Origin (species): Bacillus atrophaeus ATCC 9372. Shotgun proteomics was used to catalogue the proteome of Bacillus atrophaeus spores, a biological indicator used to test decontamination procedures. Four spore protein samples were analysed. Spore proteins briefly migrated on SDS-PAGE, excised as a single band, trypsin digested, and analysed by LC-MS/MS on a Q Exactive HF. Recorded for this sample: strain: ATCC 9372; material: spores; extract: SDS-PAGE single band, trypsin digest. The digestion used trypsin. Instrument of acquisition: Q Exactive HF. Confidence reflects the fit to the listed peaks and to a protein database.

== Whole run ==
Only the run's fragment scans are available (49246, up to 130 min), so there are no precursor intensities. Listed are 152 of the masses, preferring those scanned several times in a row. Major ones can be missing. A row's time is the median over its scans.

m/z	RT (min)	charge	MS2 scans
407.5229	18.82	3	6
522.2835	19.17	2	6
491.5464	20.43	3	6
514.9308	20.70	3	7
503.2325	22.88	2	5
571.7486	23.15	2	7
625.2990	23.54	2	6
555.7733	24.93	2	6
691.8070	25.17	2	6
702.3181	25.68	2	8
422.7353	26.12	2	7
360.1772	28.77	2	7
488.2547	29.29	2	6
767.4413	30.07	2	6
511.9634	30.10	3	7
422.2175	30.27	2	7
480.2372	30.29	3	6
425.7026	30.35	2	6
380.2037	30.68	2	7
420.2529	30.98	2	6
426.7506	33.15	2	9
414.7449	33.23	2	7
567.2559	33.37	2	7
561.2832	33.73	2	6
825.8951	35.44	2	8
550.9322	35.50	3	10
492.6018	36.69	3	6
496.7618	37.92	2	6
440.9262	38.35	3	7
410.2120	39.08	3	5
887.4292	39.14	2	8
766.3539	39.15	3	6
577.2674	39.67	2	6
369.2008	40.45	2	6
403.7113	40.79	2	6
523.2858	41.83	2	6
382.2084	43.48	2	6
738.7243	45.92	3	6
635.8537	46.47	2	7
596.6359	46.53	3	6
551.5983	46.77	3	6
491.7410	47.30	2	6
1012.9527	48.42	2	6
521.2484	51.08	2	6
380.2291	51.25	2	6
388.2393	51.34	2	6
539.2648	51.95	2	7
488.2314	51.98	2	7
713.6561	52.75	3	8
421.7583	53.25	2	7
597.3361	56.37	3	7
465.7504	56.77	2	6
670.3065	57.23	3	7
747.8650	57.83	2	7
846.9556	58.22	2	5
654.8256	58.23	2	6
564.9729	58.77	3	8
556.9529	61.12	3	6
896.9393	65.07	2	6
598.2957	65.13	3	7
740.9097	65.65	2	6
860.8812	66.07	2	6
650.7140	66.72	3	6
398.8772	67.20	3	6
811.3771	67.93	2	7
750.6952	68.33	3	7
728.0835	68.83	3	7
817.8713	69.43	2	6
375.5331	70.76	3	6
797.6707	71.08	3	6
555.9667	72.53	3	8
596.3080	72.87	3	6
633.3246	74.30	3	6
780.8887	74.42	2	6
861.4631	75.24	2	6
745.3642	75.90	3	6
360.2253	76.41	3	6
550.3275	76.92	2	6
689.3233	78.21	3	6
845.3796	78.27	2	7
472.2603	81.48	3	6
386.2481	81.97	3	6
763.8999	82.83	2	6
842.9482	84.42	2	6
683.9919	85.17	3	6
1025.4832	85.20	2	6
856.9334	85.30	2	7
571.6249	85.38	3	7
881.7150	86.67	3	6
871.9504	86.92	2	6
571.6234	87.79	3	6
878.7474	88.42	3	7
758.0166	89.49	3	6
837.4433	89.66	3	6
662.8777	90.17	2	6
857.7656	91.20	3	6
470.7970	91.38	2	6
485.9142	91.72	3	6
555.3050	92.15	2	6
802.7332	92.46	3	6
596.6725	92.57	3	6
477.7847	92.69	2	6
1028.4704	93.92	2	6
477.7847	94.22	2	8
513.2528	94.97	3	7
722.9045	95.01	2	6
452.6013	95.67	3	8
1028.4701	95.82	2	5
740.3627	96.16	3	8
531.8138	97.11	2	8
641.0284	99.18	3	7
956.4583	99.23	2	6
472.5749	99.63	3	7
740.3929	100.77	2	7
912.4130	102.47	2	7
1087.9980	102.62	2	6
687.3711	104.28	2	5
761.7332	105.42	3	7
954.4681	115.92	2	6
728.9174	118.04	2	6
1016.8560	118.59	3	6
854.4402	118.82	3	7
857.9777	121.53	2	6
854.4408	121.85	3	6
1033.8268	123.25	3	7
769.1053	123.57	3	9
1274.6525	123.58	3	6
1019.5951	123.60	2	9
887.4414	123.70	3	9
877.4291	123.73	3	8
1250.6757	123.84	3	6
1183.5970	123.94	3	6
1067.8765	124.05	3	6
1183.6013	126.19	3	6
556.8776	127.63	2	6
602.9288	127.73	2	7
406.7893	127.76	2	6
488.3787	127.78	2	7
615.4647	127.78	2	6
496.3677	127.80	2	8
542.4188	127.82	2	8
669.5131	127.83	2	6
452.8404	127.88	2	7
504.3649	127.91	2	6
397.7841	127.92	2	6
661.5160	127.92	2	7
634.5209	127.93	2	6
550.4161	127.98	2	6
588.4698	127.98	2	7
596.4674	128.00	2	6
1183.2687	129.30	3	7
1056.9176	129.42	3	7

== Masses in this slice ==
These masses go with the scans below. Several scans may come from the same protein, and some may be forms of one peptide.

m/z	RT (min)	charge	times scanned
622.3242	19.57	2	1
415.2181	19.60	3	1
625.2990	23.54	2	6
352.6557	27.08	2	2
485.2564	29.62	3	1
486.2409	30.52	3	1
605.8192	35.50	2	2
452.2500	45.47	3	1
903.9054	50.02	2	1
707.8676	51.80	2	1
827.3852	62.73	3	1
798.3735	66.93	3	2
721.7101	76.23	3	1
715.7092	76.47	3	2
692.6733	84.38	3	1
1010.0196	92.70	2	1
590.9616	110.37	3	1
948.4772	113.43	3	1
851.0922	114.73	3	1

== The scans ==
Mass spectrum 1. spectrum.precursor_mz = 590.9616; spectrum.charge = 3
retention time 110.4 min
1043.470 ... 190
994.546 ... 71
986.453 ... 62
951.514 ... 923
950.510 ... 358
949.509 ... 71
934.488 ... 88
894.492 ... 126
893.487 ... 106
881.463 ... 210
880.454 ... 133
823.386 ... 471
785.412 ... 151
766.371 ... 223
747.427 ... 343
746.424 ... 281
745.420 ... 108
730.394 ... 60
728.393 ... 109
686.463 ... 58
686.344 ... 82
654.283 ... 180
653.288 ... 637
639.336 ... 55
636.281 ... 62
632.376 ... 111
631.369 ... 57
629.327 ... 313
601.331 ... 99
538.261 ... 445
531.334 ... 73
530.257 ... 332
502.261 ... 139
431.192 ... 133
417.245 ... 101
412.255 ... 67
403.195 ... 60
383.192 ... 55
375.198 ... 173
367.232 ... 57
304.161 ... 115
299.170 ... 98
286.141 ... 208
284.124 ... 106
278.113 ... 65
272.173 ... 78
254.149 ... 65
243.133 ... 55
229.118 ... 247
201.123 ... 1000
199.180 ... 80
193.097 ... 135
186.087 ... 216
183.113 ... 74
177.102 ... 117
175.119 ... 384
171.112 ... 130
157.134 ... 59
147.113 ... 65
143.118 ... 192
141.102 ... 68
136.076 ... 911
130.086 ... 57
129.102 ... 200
Fragment matches: 175.12 (y1+ +R); 304.16 (y2+ +E); 375.20 (y3+ +A); 538.26 (y4+ +Y); 653.29 (y5+ +D); 766.37 (y6+ +L); 823.39 (y7+ +G); 986.45 (y8+ +Y); 1043.47 (y9+ +G); 383.19 (b4+); 530.26 (b5+ +F); 629.33 (b6+ +V); 728.39 (b7+ +V); 785.41 (b8+ +G); 403.20 (y7-H2O++); 502.26 (a5+); 601.33 (a6+); 278.11 (internal-GYG); 284.12 (internal-PDA); 286.14 (internal-GLD); 431.19 (internal-PDAF); 136.08 (immonium Y)
Putative IDs:
1. VPDAFVVGYGLDYAER (prob. 0.99)

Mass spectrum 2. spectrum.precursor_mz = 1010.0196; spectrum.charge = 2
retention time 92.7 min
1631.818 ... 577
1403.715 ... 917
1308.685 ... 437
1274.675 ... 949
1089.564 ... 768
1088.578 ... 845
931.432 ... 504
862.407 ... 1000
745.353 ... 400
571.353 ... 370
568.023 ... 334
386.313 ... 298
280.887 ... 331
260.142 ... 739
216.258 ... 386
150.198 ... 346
Fragment matches: 862.41 (y7+); 1088.58 (y9+ +LI); 1274.68 (y11+ +SV); 1403.72 (y12+ +E); 1631.82 (y14+ +DI); 260.14 (b2+ +MK); 745.35 (b6+)
Putative IDs:
1. MKQDIESVLISEEEIQK (prob. 0.90)

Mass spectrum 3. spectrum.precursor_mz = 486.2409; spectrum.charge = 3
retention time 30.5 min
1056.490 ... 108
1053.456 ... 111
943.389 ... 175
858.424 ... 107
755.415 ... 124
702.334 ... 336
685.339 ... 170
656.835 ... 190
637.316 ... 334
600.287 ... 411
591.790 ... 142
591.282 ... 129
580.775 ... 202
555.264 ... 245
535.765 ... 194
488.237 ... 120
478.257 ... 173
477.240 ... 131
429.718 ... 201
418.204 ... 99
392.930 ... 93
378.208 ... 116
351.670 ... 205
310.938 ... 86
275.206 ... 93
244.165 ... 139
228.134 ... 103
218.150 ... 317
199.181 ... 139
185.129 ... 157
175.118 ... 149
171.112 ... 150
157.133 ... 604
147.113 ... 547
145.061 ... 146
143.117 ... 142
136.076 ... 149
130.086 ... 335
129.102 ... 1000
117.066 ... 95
Fragment matches: 147.11 (y1+ +K); 275.21 (y2+ +K); 478.26 (y7++); 535.77 (y8++ +D); 600.29 (y9++ +E); 656.84 (y10++ +I); 685.34 (y11++ +G); 145.06 (b2+ +SG); 129.10 (y1-H2O+); 130.09 (y1-NH3+); 591.28 (y9-H2O++); 117.07 (a2+); 136.08 (immonium Y)
Putative IDs:
1. SGIEDERYTMKK (prob. 0.99)

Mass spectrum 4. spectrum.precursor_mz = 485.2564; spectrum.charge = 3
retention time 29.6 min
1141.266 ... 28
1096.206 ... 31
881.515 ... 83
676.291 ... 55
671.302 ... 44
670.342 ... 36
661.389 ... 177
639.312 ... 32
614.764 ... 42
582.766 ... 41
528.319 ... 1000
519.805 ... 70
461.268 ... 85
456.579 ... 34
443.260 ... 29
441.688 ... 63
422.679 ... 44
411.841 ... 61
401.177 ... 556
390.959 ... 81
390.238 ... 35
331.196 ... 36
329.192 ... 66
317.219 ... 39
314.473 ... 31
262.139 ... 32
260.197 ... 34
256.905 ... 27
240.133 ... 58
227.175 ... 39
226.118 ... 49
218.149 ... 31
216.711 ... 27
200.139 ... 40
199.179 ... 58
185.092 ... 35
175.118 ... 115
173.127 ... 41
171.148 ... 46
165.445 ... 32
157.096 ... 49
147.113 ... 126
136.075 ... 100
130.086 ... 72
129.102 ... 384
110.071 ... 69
Fragment matches: 147.11 (y1+ +K); 262.14 (y2+ +D); 390.24 (y3+ +K); 461.27 (y4+ +A); 661.39 (y6+ +SI); 331.20 (y6++); 129.10 (y1-H2O+); 130.09 (y1-NH3+); 443.26 (y4-H2O+); 240.13 (b2-H2O+); 676.29 (b6-H2O+); 136.08 (immonium Y)
Putative IDs:
1. EKGSEYVSIAKDK (prob. 0.90)

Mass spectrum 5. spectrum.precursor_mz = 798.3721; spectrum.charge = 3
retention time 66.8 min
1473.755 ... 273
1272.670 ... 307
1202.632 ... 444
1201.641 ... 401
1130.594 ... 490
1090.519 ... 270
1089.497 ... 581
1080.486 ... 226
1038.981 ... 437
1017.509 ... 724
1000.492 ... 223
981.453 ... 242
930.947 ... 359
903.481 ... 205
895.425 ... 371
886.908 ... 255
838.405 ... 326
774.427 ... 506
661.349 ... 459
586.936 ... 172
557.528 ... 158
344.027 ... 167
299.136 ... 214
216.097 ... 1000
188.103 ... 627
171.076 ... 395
Fragment matches: 661.35 (y6+); 774.43 (y7+ +L); 903.48 (y8+ +E); 1017.51 (y9+ +N); 1130.59 (y10+ +L); 1201.64 (y11+ +A); 1272.67 (y12+ +A); 1473.76 (y14+ +SN); 838.41 (y16++ +SD); 895.43 (y17++ +N); 930.95 (y18++ +A); 981.45 (y19++ +T); 1038.98 (y20++ +D); 1089.50 (y21++ +T); 216.10 (b2+ +NT); 1000.49 (y9-NH3+); 886.91 (y17-NH3++); 1080.49 (y21-H2O++); 299.14 (b3-H2O+); 188.10 (a2+)
Putative IDs:
1. NTTDTANSDSNAALNELGEEAKK (prob. 0.99)

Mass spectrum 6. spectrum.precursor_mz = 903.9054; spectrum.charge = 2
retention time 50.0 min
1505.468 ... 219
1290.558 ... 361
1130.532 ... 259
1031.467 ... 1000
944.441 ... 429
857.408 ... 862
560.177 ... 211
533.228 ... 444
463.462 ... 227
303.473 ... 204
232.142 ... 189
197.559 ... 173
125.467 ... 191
Fragment matches: 232.14 (y2+ +GR); 533.23 (y5+ +GED); 857.41 (y8+ +PQV); 944.44 (y9+ +S); 1031.47 (y10+ +S); 1130.53 (y11+ +V); 1290.56 (y12+ +C(+57.02))
Putative IDs:
1. LESGEC(+57.02)VSSPQVGEDGR via the M+1 peak (prob. 0.90)

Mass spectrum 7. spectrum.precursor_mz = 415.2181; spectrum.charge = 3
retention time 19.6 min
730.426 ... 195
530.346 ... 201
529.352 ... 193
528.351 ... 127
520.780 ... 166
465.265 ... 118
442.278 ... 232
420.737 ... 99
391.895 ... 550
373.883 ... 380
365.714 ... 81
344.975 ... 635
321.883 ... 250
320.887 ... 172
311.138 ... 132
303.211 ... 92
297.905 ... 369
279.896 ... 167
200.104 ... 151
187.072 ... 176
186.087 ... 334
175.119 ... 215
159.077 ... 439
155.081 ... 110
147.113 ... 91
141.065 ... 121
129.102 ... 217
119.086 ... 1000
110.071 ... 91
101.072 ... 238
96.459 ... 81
Fragment matches: 175.12 (y1+ +R); 303.21 (y2+ +K); 530.35 (y4+ +QV); 730.43 (y6+ +AE); 365.71 (y6++); 465.27 (y8++ +AQ); 187.07 (b2+ +DA); 420.74 (y7-H2O++); 520.78 (y9-NH3++); 159.08 (a2+); 101.07 (immonium Q)
Putative IDs:
1. DAQAQAEQVKR (prob. 0.99)

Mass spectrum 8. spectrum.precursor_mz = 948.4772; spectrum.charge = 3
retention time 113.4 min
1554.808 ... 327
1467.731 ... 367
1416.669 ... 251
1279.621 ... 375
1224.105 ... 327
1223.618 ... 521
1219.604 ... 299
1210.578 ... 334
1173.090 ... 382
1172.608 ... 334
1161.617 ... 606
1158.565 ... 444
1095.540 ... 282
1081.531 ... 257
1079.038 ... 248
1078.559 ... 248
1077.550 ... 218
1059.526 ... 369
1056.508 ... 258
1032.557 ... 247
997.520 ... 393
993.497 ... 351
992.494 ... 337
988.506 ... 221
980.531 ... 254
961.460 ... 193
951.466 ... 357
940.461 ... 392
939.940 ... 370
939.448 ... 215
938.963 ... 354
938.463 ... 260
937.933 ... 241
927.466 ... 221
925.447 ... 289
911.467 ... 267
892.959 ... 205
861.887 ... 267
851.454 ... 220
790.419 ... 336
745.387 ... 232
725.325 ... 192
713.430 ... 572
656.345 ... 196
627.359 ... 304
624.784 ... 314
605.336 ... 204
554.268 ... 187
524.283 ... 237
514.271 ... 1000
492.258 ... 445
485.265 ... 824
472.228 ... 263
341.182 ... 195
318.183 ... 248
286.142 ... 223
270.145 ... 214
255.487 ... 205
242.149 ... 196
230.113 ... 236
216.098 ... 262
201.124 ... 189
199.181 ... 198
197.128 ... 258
Fragment matches: 514.27 (y4+); 627.36 (y5+ +I); 790.42 (y6+ +Y); 1081.53 (y8+ +QY); 1210.58 (y9+ +E); 1467.73 (y11+ +EK); 1078.56 (y17++); 1172.61 (y19++ +ST)
Putative IDs:
1. NPWTSTSILFDIEKEQYYIPNQR via the M+1 peak (prob. 0.90)

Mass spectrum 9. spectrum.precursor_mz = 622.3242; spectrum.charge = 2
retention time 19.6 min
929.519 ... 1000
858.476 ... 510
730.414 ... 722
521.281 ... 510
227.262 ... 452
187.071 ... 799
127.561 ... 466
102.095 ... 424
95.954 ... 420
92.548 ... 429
Fragment matches: 730.41 (y6+); 858.48 (y7+ +Q); 929.52 (y8+ +A); 187.07 (b2+ +DA)
Putative IDs:
1. DAQAQAEQVKR (prob. 0.90)

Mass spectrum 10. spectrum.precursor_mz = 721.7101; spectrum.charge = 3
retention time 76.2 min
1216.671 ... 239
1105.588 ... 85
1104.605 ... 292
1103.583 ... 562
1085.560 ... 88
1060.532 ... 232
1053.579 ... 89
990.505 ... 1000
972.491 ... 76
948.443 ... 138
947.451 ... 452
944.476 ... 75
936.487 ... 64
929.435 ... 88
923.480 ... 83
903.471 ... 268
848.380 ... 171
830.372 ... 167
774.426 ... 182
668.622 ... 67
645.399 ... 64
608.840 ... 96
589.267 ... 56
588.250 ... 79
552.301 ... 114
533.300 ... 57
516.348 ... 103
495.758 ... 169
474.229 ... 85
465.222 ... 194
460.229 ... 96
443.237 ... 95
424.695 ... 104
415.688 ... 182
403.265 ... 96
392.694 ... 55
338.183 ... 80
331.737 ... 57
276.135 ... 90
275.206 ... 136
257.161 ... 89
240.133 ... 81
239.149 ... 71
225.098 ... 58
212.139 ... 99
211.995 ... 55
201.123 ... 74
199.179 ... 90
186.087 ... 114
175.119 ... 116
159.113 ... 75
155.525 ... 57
Fragment matches: 275.21 (y2+ +KK); 403.27 (y3+ +Q); 516.35 (y4+ +I); 645.40 (y5+ +E); 774.43 (y6+ +E); 903.47 (y7+ +E); 990.51 (y8+ +S); 495.76 (y8++); 1103.58 (y9+ +I); 552.30 (y9++); 1216.67 (y10+ +L); 608.84 (y10++); 276.14 (b2+ +M(+15.99)K); 848.38 (b7+); 424.70 (b7++); 947.45 (b8+ +V); 474.23 (b8++); 1060.53 (b9+ +L); 443.24 (y7-H2O++); 972.49 (y8-H2O+); 212.14 (b2-CH4SO+); 830.37 (b7-H2O+); 415.69 (b7-H2O++); 929.44 (b8-H2O+); 465.22 (b8-H2O++); 201.12 (internal-IS); 257.16 (internal-KQ)
Putative IDs:
1. M(+15.99)KQDIESVLISEEEIQKK (prob. 0.99)

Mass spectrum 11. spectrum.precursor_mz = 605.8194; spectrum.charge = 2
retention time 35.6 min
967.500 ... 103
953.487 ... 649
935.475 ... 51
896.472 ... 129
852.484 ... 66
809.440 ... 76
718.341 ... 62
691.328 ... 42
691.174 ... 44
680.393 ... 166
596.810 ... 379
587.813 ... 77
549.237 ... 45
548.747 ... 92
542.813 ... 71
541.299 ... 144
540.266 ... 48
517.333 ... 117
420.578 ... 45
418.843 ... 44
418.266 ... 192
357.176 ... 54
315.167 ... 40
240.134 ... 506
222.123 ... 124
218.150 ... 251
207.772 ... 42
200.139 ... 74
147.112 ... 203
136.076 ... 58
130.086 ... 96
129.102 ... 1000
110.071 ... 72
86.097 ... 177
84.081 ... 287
Against scan 4, this peptide measures about 243.12 Da lighter. The peaks in common include scan 4's y1+. Moved by the same mass: scan 4's y4+ to 218.15 (y2+ here), y6+ to 418.27 (y4+ here).
Fragment matches: 147.11 (y1+ +K); 218.15 (y2+ +A); 418.27 (y4+ +SI); 517.33 (y5+ +V); 680.39 (y6+ +Y); 809.44 (y7+ +E); 896.47 (y8+ +S); 953.49 (y9+ +G); 541.30 (y10++ +K); 315.17 (b3+ +EKG); 129.10 (y1-H2O+); 130.09 (y1-NH3+); 200.14 (y2-H2O+); 935.48 (y9-H2O+); 240.13 (b2-H2O+); 596.81 (prec-H2O++); 84.08 (immonium K-NH3); 86.10 (immonium L/I); 136.08 (immonium Y)
Putative IDs:
1. EKGSEYVSIAK (prob. 0.99)

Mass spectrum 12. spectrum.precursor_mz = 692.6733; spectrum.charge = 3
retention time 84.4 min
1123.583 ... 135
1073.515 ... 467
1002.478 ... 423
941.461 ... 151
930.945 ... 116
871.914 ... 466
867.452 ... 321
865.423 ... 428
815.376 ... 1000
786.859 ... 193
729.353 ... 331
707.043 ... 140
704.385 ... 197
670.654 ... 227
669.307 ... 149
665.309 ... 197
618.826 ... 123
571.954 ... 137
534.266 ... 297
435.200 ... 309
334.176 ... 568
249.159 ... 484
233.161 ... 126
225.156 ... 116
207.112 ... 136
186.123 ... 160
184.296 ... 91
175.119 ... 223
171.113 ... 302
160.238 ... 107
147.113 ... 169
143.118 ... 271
Fragment matches: 147.11 (y1+ +K); 435.20 (y4+ +GC(+57.02)A); 534.27 (y5+ +V); 665.31 (y6+ +M); 865.42 (y8+ +SL); 1002.48 (y9+ +H); 1073.52 (y10+ +A); 729.35 (y14++); 786.86 (y15++ +D); 815.38 (y16++ +G); 871.91 (y17++ +I); 171.11 (b2+ +VA); 334.18 (b3+ +Y); 143.12 (a2+)
Putative IDs:
1. VAYIGDGNNVAHSLMVGC(+57.02)AK (prob. 0.99)

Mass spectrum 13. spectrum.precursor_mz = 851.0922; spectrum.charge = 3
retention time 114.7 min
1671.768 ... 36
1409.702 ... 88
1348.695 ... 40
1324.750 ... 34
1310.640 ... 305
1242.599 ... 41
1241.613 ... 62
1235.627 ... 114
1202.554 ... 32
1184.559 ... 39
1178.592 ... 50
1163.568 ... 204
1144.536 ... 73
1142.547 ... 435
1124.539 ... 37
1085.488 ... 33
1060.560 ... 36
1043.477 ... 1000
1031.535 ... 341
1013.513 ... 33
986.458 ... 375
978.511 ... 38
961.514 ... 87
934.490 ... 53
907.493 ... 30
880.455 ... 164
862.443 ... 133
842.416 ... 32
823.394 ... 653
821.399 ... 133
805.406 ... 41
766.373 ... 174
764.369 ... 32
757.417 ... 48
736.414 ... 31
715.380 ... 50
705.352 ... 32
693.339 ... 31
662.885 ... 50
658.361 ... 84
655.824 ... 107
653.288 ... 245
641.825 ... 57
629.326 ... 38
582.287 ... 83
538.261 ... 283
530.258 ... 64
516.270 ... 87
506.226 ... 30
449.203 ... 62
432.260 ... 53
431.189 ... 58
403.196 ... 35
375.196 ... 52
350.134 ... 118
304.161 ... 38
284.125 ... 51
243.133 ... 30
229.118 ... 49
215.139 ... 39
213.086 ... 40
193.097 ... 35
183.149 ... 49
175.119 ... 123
Against scan 1, the neutral mass is about 780.39 Da heavier. The peaks in common include that scan's y1+, y2+, y3+, y4+, y6+, y7+, y8+ and y9+. Moved by the same mass: that scan's b4+ to 1163.57 (b11+ here), b5+ to 1310.64 (b12+ here), b6+ to 1409.70 (b13+ here).
Fragment matches: 175.12 (y1+ +R); 304.16 (y2+ +E); 375.20 (y3+ +A); 538.26 (y4+ +Y); 766.37 (y6+ +LD); 823.39 (y7+ +G); 986.46 (y8+ +Y); 1043.48 (y9+ +G); 1142.55 (y10+ +V); 1241.61 (y11+ +V); 350.13 (b3+ +ADY); 449.20 (b4+ +V); 506.23 (b5+ +G); 653.29 (b6+ +F); 880.46 (b8+ +KV); 1163.57 (b11+ +PDA); 582.29 (b11++); 1310.64 (b12+ +F); 655.82 (b12++); 1409.70 (b13+ +V); 705.35 (b13++); 1124.54 (b21++); 403.20 (y7-H2O++); 431.19 (b4-H2O+); 862.44 (b8-H2O+); 213.09 (internal-PD); 229.12 (internal-LD); 284.13 (internal-PDA); 432.26 (internal-VGFK); 530.26 (internal-PDAFV); 629.33 (internal-PDAFVV)
Putative IDs:
1. ADYVGFKVPDAFVVGYGLDYAER (prob. 0.99)

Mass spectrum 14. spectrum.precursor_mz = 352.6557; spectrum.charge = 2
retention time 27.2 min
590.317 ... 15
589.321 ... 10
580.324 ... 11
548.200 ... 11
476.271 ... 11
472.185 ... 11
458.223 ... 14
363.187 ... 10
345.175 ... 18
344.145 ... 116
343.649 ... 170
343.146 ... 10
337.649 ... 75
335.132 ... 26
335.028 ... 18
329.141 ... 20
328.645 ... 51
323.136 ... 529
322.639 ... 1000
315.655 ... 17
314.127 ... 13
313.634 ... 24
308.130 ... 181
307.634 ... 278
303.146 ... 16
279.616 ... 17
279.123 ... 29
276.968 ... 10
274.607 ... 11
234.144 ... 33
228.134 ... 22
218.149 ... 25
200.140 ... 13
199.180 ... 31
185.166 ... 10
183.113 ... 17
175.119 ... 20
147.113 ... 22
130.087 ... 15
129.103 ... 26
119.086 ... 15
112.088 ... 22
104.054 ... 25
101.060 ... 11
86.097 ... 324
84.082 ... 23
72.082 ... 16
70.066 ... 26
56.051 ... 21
Fragment matches: -
Putative IDs: none found

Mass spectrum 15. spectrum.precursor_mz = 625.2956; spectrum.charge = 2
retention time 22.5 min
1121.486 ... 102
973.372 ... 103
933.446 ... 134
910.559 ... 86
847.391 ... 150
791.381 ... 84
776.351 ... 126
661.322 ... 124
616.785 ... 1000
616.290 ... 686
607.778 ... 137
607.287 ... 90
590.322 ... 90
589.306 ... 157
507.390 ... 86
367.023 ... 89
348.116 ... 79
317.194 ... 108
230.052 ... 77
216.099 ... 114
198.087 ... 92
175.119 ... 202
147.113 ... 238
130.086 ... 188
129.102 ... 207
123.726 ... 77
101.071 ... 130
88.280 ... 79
Fragment matches: -
Putative IDs: no confident match
Seems to contain ions of: VFRADSQEAAR (2+, m/z 625.32): 175.12 (y1+); 317.19 (y3+); 589.31 (b5+); 661.32 (y6+); 776.35 (y7+); 847.39 (y8+); 933.45 (b8+)

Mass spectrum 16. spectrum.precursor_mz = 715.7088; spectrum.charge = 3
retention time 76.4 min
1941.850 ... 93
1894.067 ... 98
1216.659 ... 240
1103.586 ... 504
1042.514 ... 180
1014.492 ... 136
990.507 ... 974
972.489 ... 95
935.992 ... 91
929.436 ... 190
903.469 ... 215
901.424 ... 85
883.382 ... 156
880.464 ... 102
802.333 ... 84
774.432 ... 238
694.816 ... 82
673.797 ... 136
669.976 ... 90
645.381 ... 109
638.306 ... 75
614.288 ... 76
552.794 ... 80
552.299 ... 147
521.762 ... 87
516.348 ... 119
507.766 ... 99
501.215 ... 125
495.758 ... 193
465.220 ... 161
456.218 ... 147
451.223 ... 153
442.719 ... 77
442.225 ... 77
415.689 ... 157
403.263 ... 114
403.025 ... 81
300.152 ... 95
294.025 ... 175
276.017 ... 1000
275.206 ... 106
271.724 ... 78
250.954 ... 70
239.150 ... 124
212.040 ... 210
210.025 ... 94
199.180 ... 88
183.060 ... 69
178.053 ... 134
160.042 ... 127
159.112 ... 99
Against scan 10, this peptide measures about 18.00 Da lighter. Shared peaks include scan 10's y4+, y6+, y7+, y8+, y8++, y9+, y9++ and y10+. Moved by the same mass, divided by the ion's charge: scan 10's b7++ to 415.69, b8+ to 929.44, b8++ to 465.22, b9+ to 1042.51.
Fragment matches: 275.21 (y2+ +KK); 403.26 (y3+ +Q); 516.35 (y4+ +I); 645.38 (y5+ +E); 774.43 (y6+ +E); 903.47 (y7+ +E); 990.51 (y8+ +S); 495.76 (y8++); 1103.59 (y9+ +I); 552.30 (y9++); 1216.66 (y10+ +L); 501.22 (b4+); 614.29 (b5+ +I); 415.69 (b7++ +ES); 929.44 (b8+ +V); 465.22 (b8++); 1042.51 (b9+ +L); 521.76 (b9++); 972.49 (y8-H2O+); 456.22 (b8-H2O++)
Putative IDs:
1. M(+15.99)KQD(-18.01)IESVLISEEEIQKK (prob. 0.70)
2. anything else (prob. 0.30)

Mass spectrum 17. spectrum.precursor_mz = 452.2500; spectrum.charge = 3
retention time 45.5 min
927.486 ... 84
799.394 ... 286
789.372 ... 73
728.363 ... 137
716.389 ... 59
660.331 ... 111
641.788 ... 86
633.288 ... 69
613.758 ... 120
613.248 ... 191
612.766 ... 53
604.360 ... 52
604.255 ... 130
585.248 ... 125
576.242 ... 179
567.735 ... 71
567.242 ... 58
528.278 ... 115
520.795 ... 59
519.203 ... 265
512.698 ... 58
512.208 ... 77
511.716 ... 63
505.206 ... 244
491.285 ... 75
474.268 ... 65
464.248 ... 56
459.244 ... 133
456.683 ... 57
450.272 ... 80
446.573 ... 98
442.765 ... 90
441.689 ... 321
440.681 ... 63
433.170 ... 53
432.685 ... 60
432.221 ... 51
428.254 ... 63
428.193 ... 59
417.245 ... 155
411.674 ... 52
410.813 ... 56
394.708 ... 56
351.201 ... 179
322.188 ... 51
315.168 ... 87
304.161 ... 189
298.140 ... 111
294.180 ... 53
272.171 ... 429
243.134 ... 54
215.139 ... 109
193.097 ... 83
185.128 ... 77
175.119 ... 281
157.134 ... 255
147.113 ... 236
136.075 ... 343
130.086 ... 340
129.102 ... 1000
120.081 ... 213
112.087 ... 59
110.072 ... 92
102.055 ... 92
Fragment matches: 147.11 (y1+ +K); 294.18 (y2+ +F); 351.20 (y3+ +G); 450.27 (y4+ +V); 728.36 (y6+ +DY); 799.39 (y7+ +A); 927.49 (y8+ +K); 464.25 (y8++); 520.80 (y9++ +I); 315.17 (b3+ +KAD); 428.25 (b4+ +I); 129.10 (y1-H2O+); 130.09 (y1-NH3+); 298.14 (b3-NH3+); 446.57 (prec-NH3+++); 120.08 (immonium F); 136.08 (immonium Y)
Putative IDs:
1. KADIKADYVGFK (prob. 0.99)

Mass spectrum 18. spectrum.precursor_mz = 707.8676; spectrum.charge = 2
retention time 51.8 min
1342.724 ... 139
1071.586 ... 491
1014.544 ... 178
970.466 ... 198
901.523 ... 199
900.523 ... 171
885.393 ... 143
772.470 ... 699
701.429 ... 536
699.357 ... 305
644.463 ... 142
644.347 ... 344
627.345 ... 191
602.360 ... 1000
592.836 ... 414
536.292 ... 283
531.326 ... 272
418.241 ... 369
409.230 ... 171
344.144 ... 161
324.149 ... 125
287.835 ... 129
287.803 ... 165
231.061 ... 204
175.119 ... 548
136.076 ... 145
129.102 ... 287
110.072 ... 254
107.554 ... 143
Fragment matches: 175.12 (y1+ +R); 418.24 (y3+ +KD); 531.33 (y4+ +L); 602.36 (y5+ +A); 701.43 (y6+ +V); 772.47 (y7+ +A); 900.52 (y8+ +Q); 1071.59 (y10+ +GN); 536.29 (y10++); 592.84 (y11++ +L); 231.06 (b2+ +DD); 344.14 (b3+ +L); 699.36 (prec-NH3++)
Putative IDs:
1. DDLGNQAVALKDR (prob. 0.99)

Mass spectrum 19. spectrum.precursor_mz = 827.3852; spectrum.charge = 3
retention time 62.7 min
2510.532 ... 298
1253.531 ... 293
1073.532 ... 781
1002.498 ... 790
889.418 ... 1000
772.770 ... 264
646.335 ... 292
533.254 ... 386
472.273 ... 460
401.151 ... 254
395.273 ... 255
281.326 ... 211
Fragment matches: 533.25 (y5+); 646.34 (y6+ +L); 889.42 (y8+ +NE); 1002.50 (y9+ +L); 1073.53 (y10+ +A)
Putative IDs:
1. SKNTTDTANSDSNAALNELGEEAK (prob. 0.60)
2. anything else (prob. 0.40)

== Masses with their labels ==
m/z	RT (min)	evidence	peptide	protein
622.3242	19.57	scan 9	DAQAQAEQVKR	YtxH domain-containing protein (A0ABM5M045)
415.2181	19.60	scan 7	DAQAQAEQVKR	YtxH domain-containing protein (A0ABM5M045)
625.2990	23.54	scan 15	not assigned	-
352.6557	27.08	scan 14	not assigned	-
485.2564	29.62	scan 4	EKGSEYVSIAKDK	YtxH domain-containing protein (A0ABM5M045)
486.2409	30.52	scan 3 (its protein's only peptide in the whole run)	SGIEDERYTMKK	YaaC (A0ABN3ZKA3) (rests on one peptide)
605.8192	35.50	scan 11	EKGSEYVSIAK	YtxH domain-containing protein (A0ABM5M045)
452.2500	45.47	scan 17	KADIKADYVGFK	Hypoxanthine phosphoribosyltransferase (A0ABN3ZKK4)
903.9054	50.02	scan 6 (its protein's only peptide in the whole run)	LESGEC(+57.02)VSSPQVGEDGR via the M+1 peak	N-acetylglutamate synthase (A0ABM5M4M1) (rests on one peptide)
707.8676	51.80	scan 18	DDLGNQAVALKDR	YtxH domain-containing protein (A0ABM5M045)
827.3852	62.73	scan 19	SKNTTDTANSDSNAALNELGEEAK (uncertain)	YtxH domain-containing protein (A0ABM5M045), if the peptide is right
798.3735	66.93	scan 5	NTTDTANSDSNAALNELGEEAKK	YtxH domain-containing protein (A0ABM5M045)
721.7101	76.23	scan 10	M(+15.99)KQDIESVLISEEEIQKK	Hypoxanthine phosphoribosyltransferase (A0ABN3ZKK4)
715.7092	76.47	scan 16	M(+15.99)KQD(-18.01)IESVLISEEEIQKK (uncertain)	Hypoxanthine phosphoribosyltransferase (A0ABN3ZKK4), if the peptide is right
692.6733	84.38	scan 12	VAYIGDGNNVAHSLMVGC(+57.02)AK	arcB
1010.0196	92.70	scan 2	MKQDIESVLISEEEIQK	Hypoxanthine phosphoribosyltransferase (A0ABN3ZKK4)
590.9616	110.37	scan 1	VPDAFVVGYGLDYAER	Hypoxanthine phosphoribosyltransferase (A0ABN3ZKK4)
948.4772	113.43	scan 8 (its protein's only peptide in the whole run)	NPWTSTSILFDIEKEQYYIPNQR via the M+1 peak	YaaC (A0ABN3ZKA3) (rests on one peptide)
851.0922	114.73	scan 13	ADYVGFKVPDAFVVGYGLDYAER	Hypoxanthine phosphoribosyltransferase (A0ABN3ZKK4)

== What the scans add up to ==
- Scans 1, 2, 10, 13 and 17: 5 peptides of Hypoxanthine phosphoribosyltransferase (BATR1942_18950, A0ABN3ZKK4). These scans cover residues 1-18 and 135-162 of its 179 residues. Scan 16 may belong here too.
- Scans 3 and 8: 2 peptides of YaaC (BATR1942_18650, A0ABN3ZKA3). These scans cover residues 137-148 and 226-248 of its 316 residues.
- Scans 4, 5, 7, 9, 11 and 18: 5 peptides of YtxH domain-containing protein (BATR1942_12695, A0ABM5M045). These scans cover residues 39-51, 61-73, 101-123 and 145-155 of its 155 residues. Scan 19 may belong here too.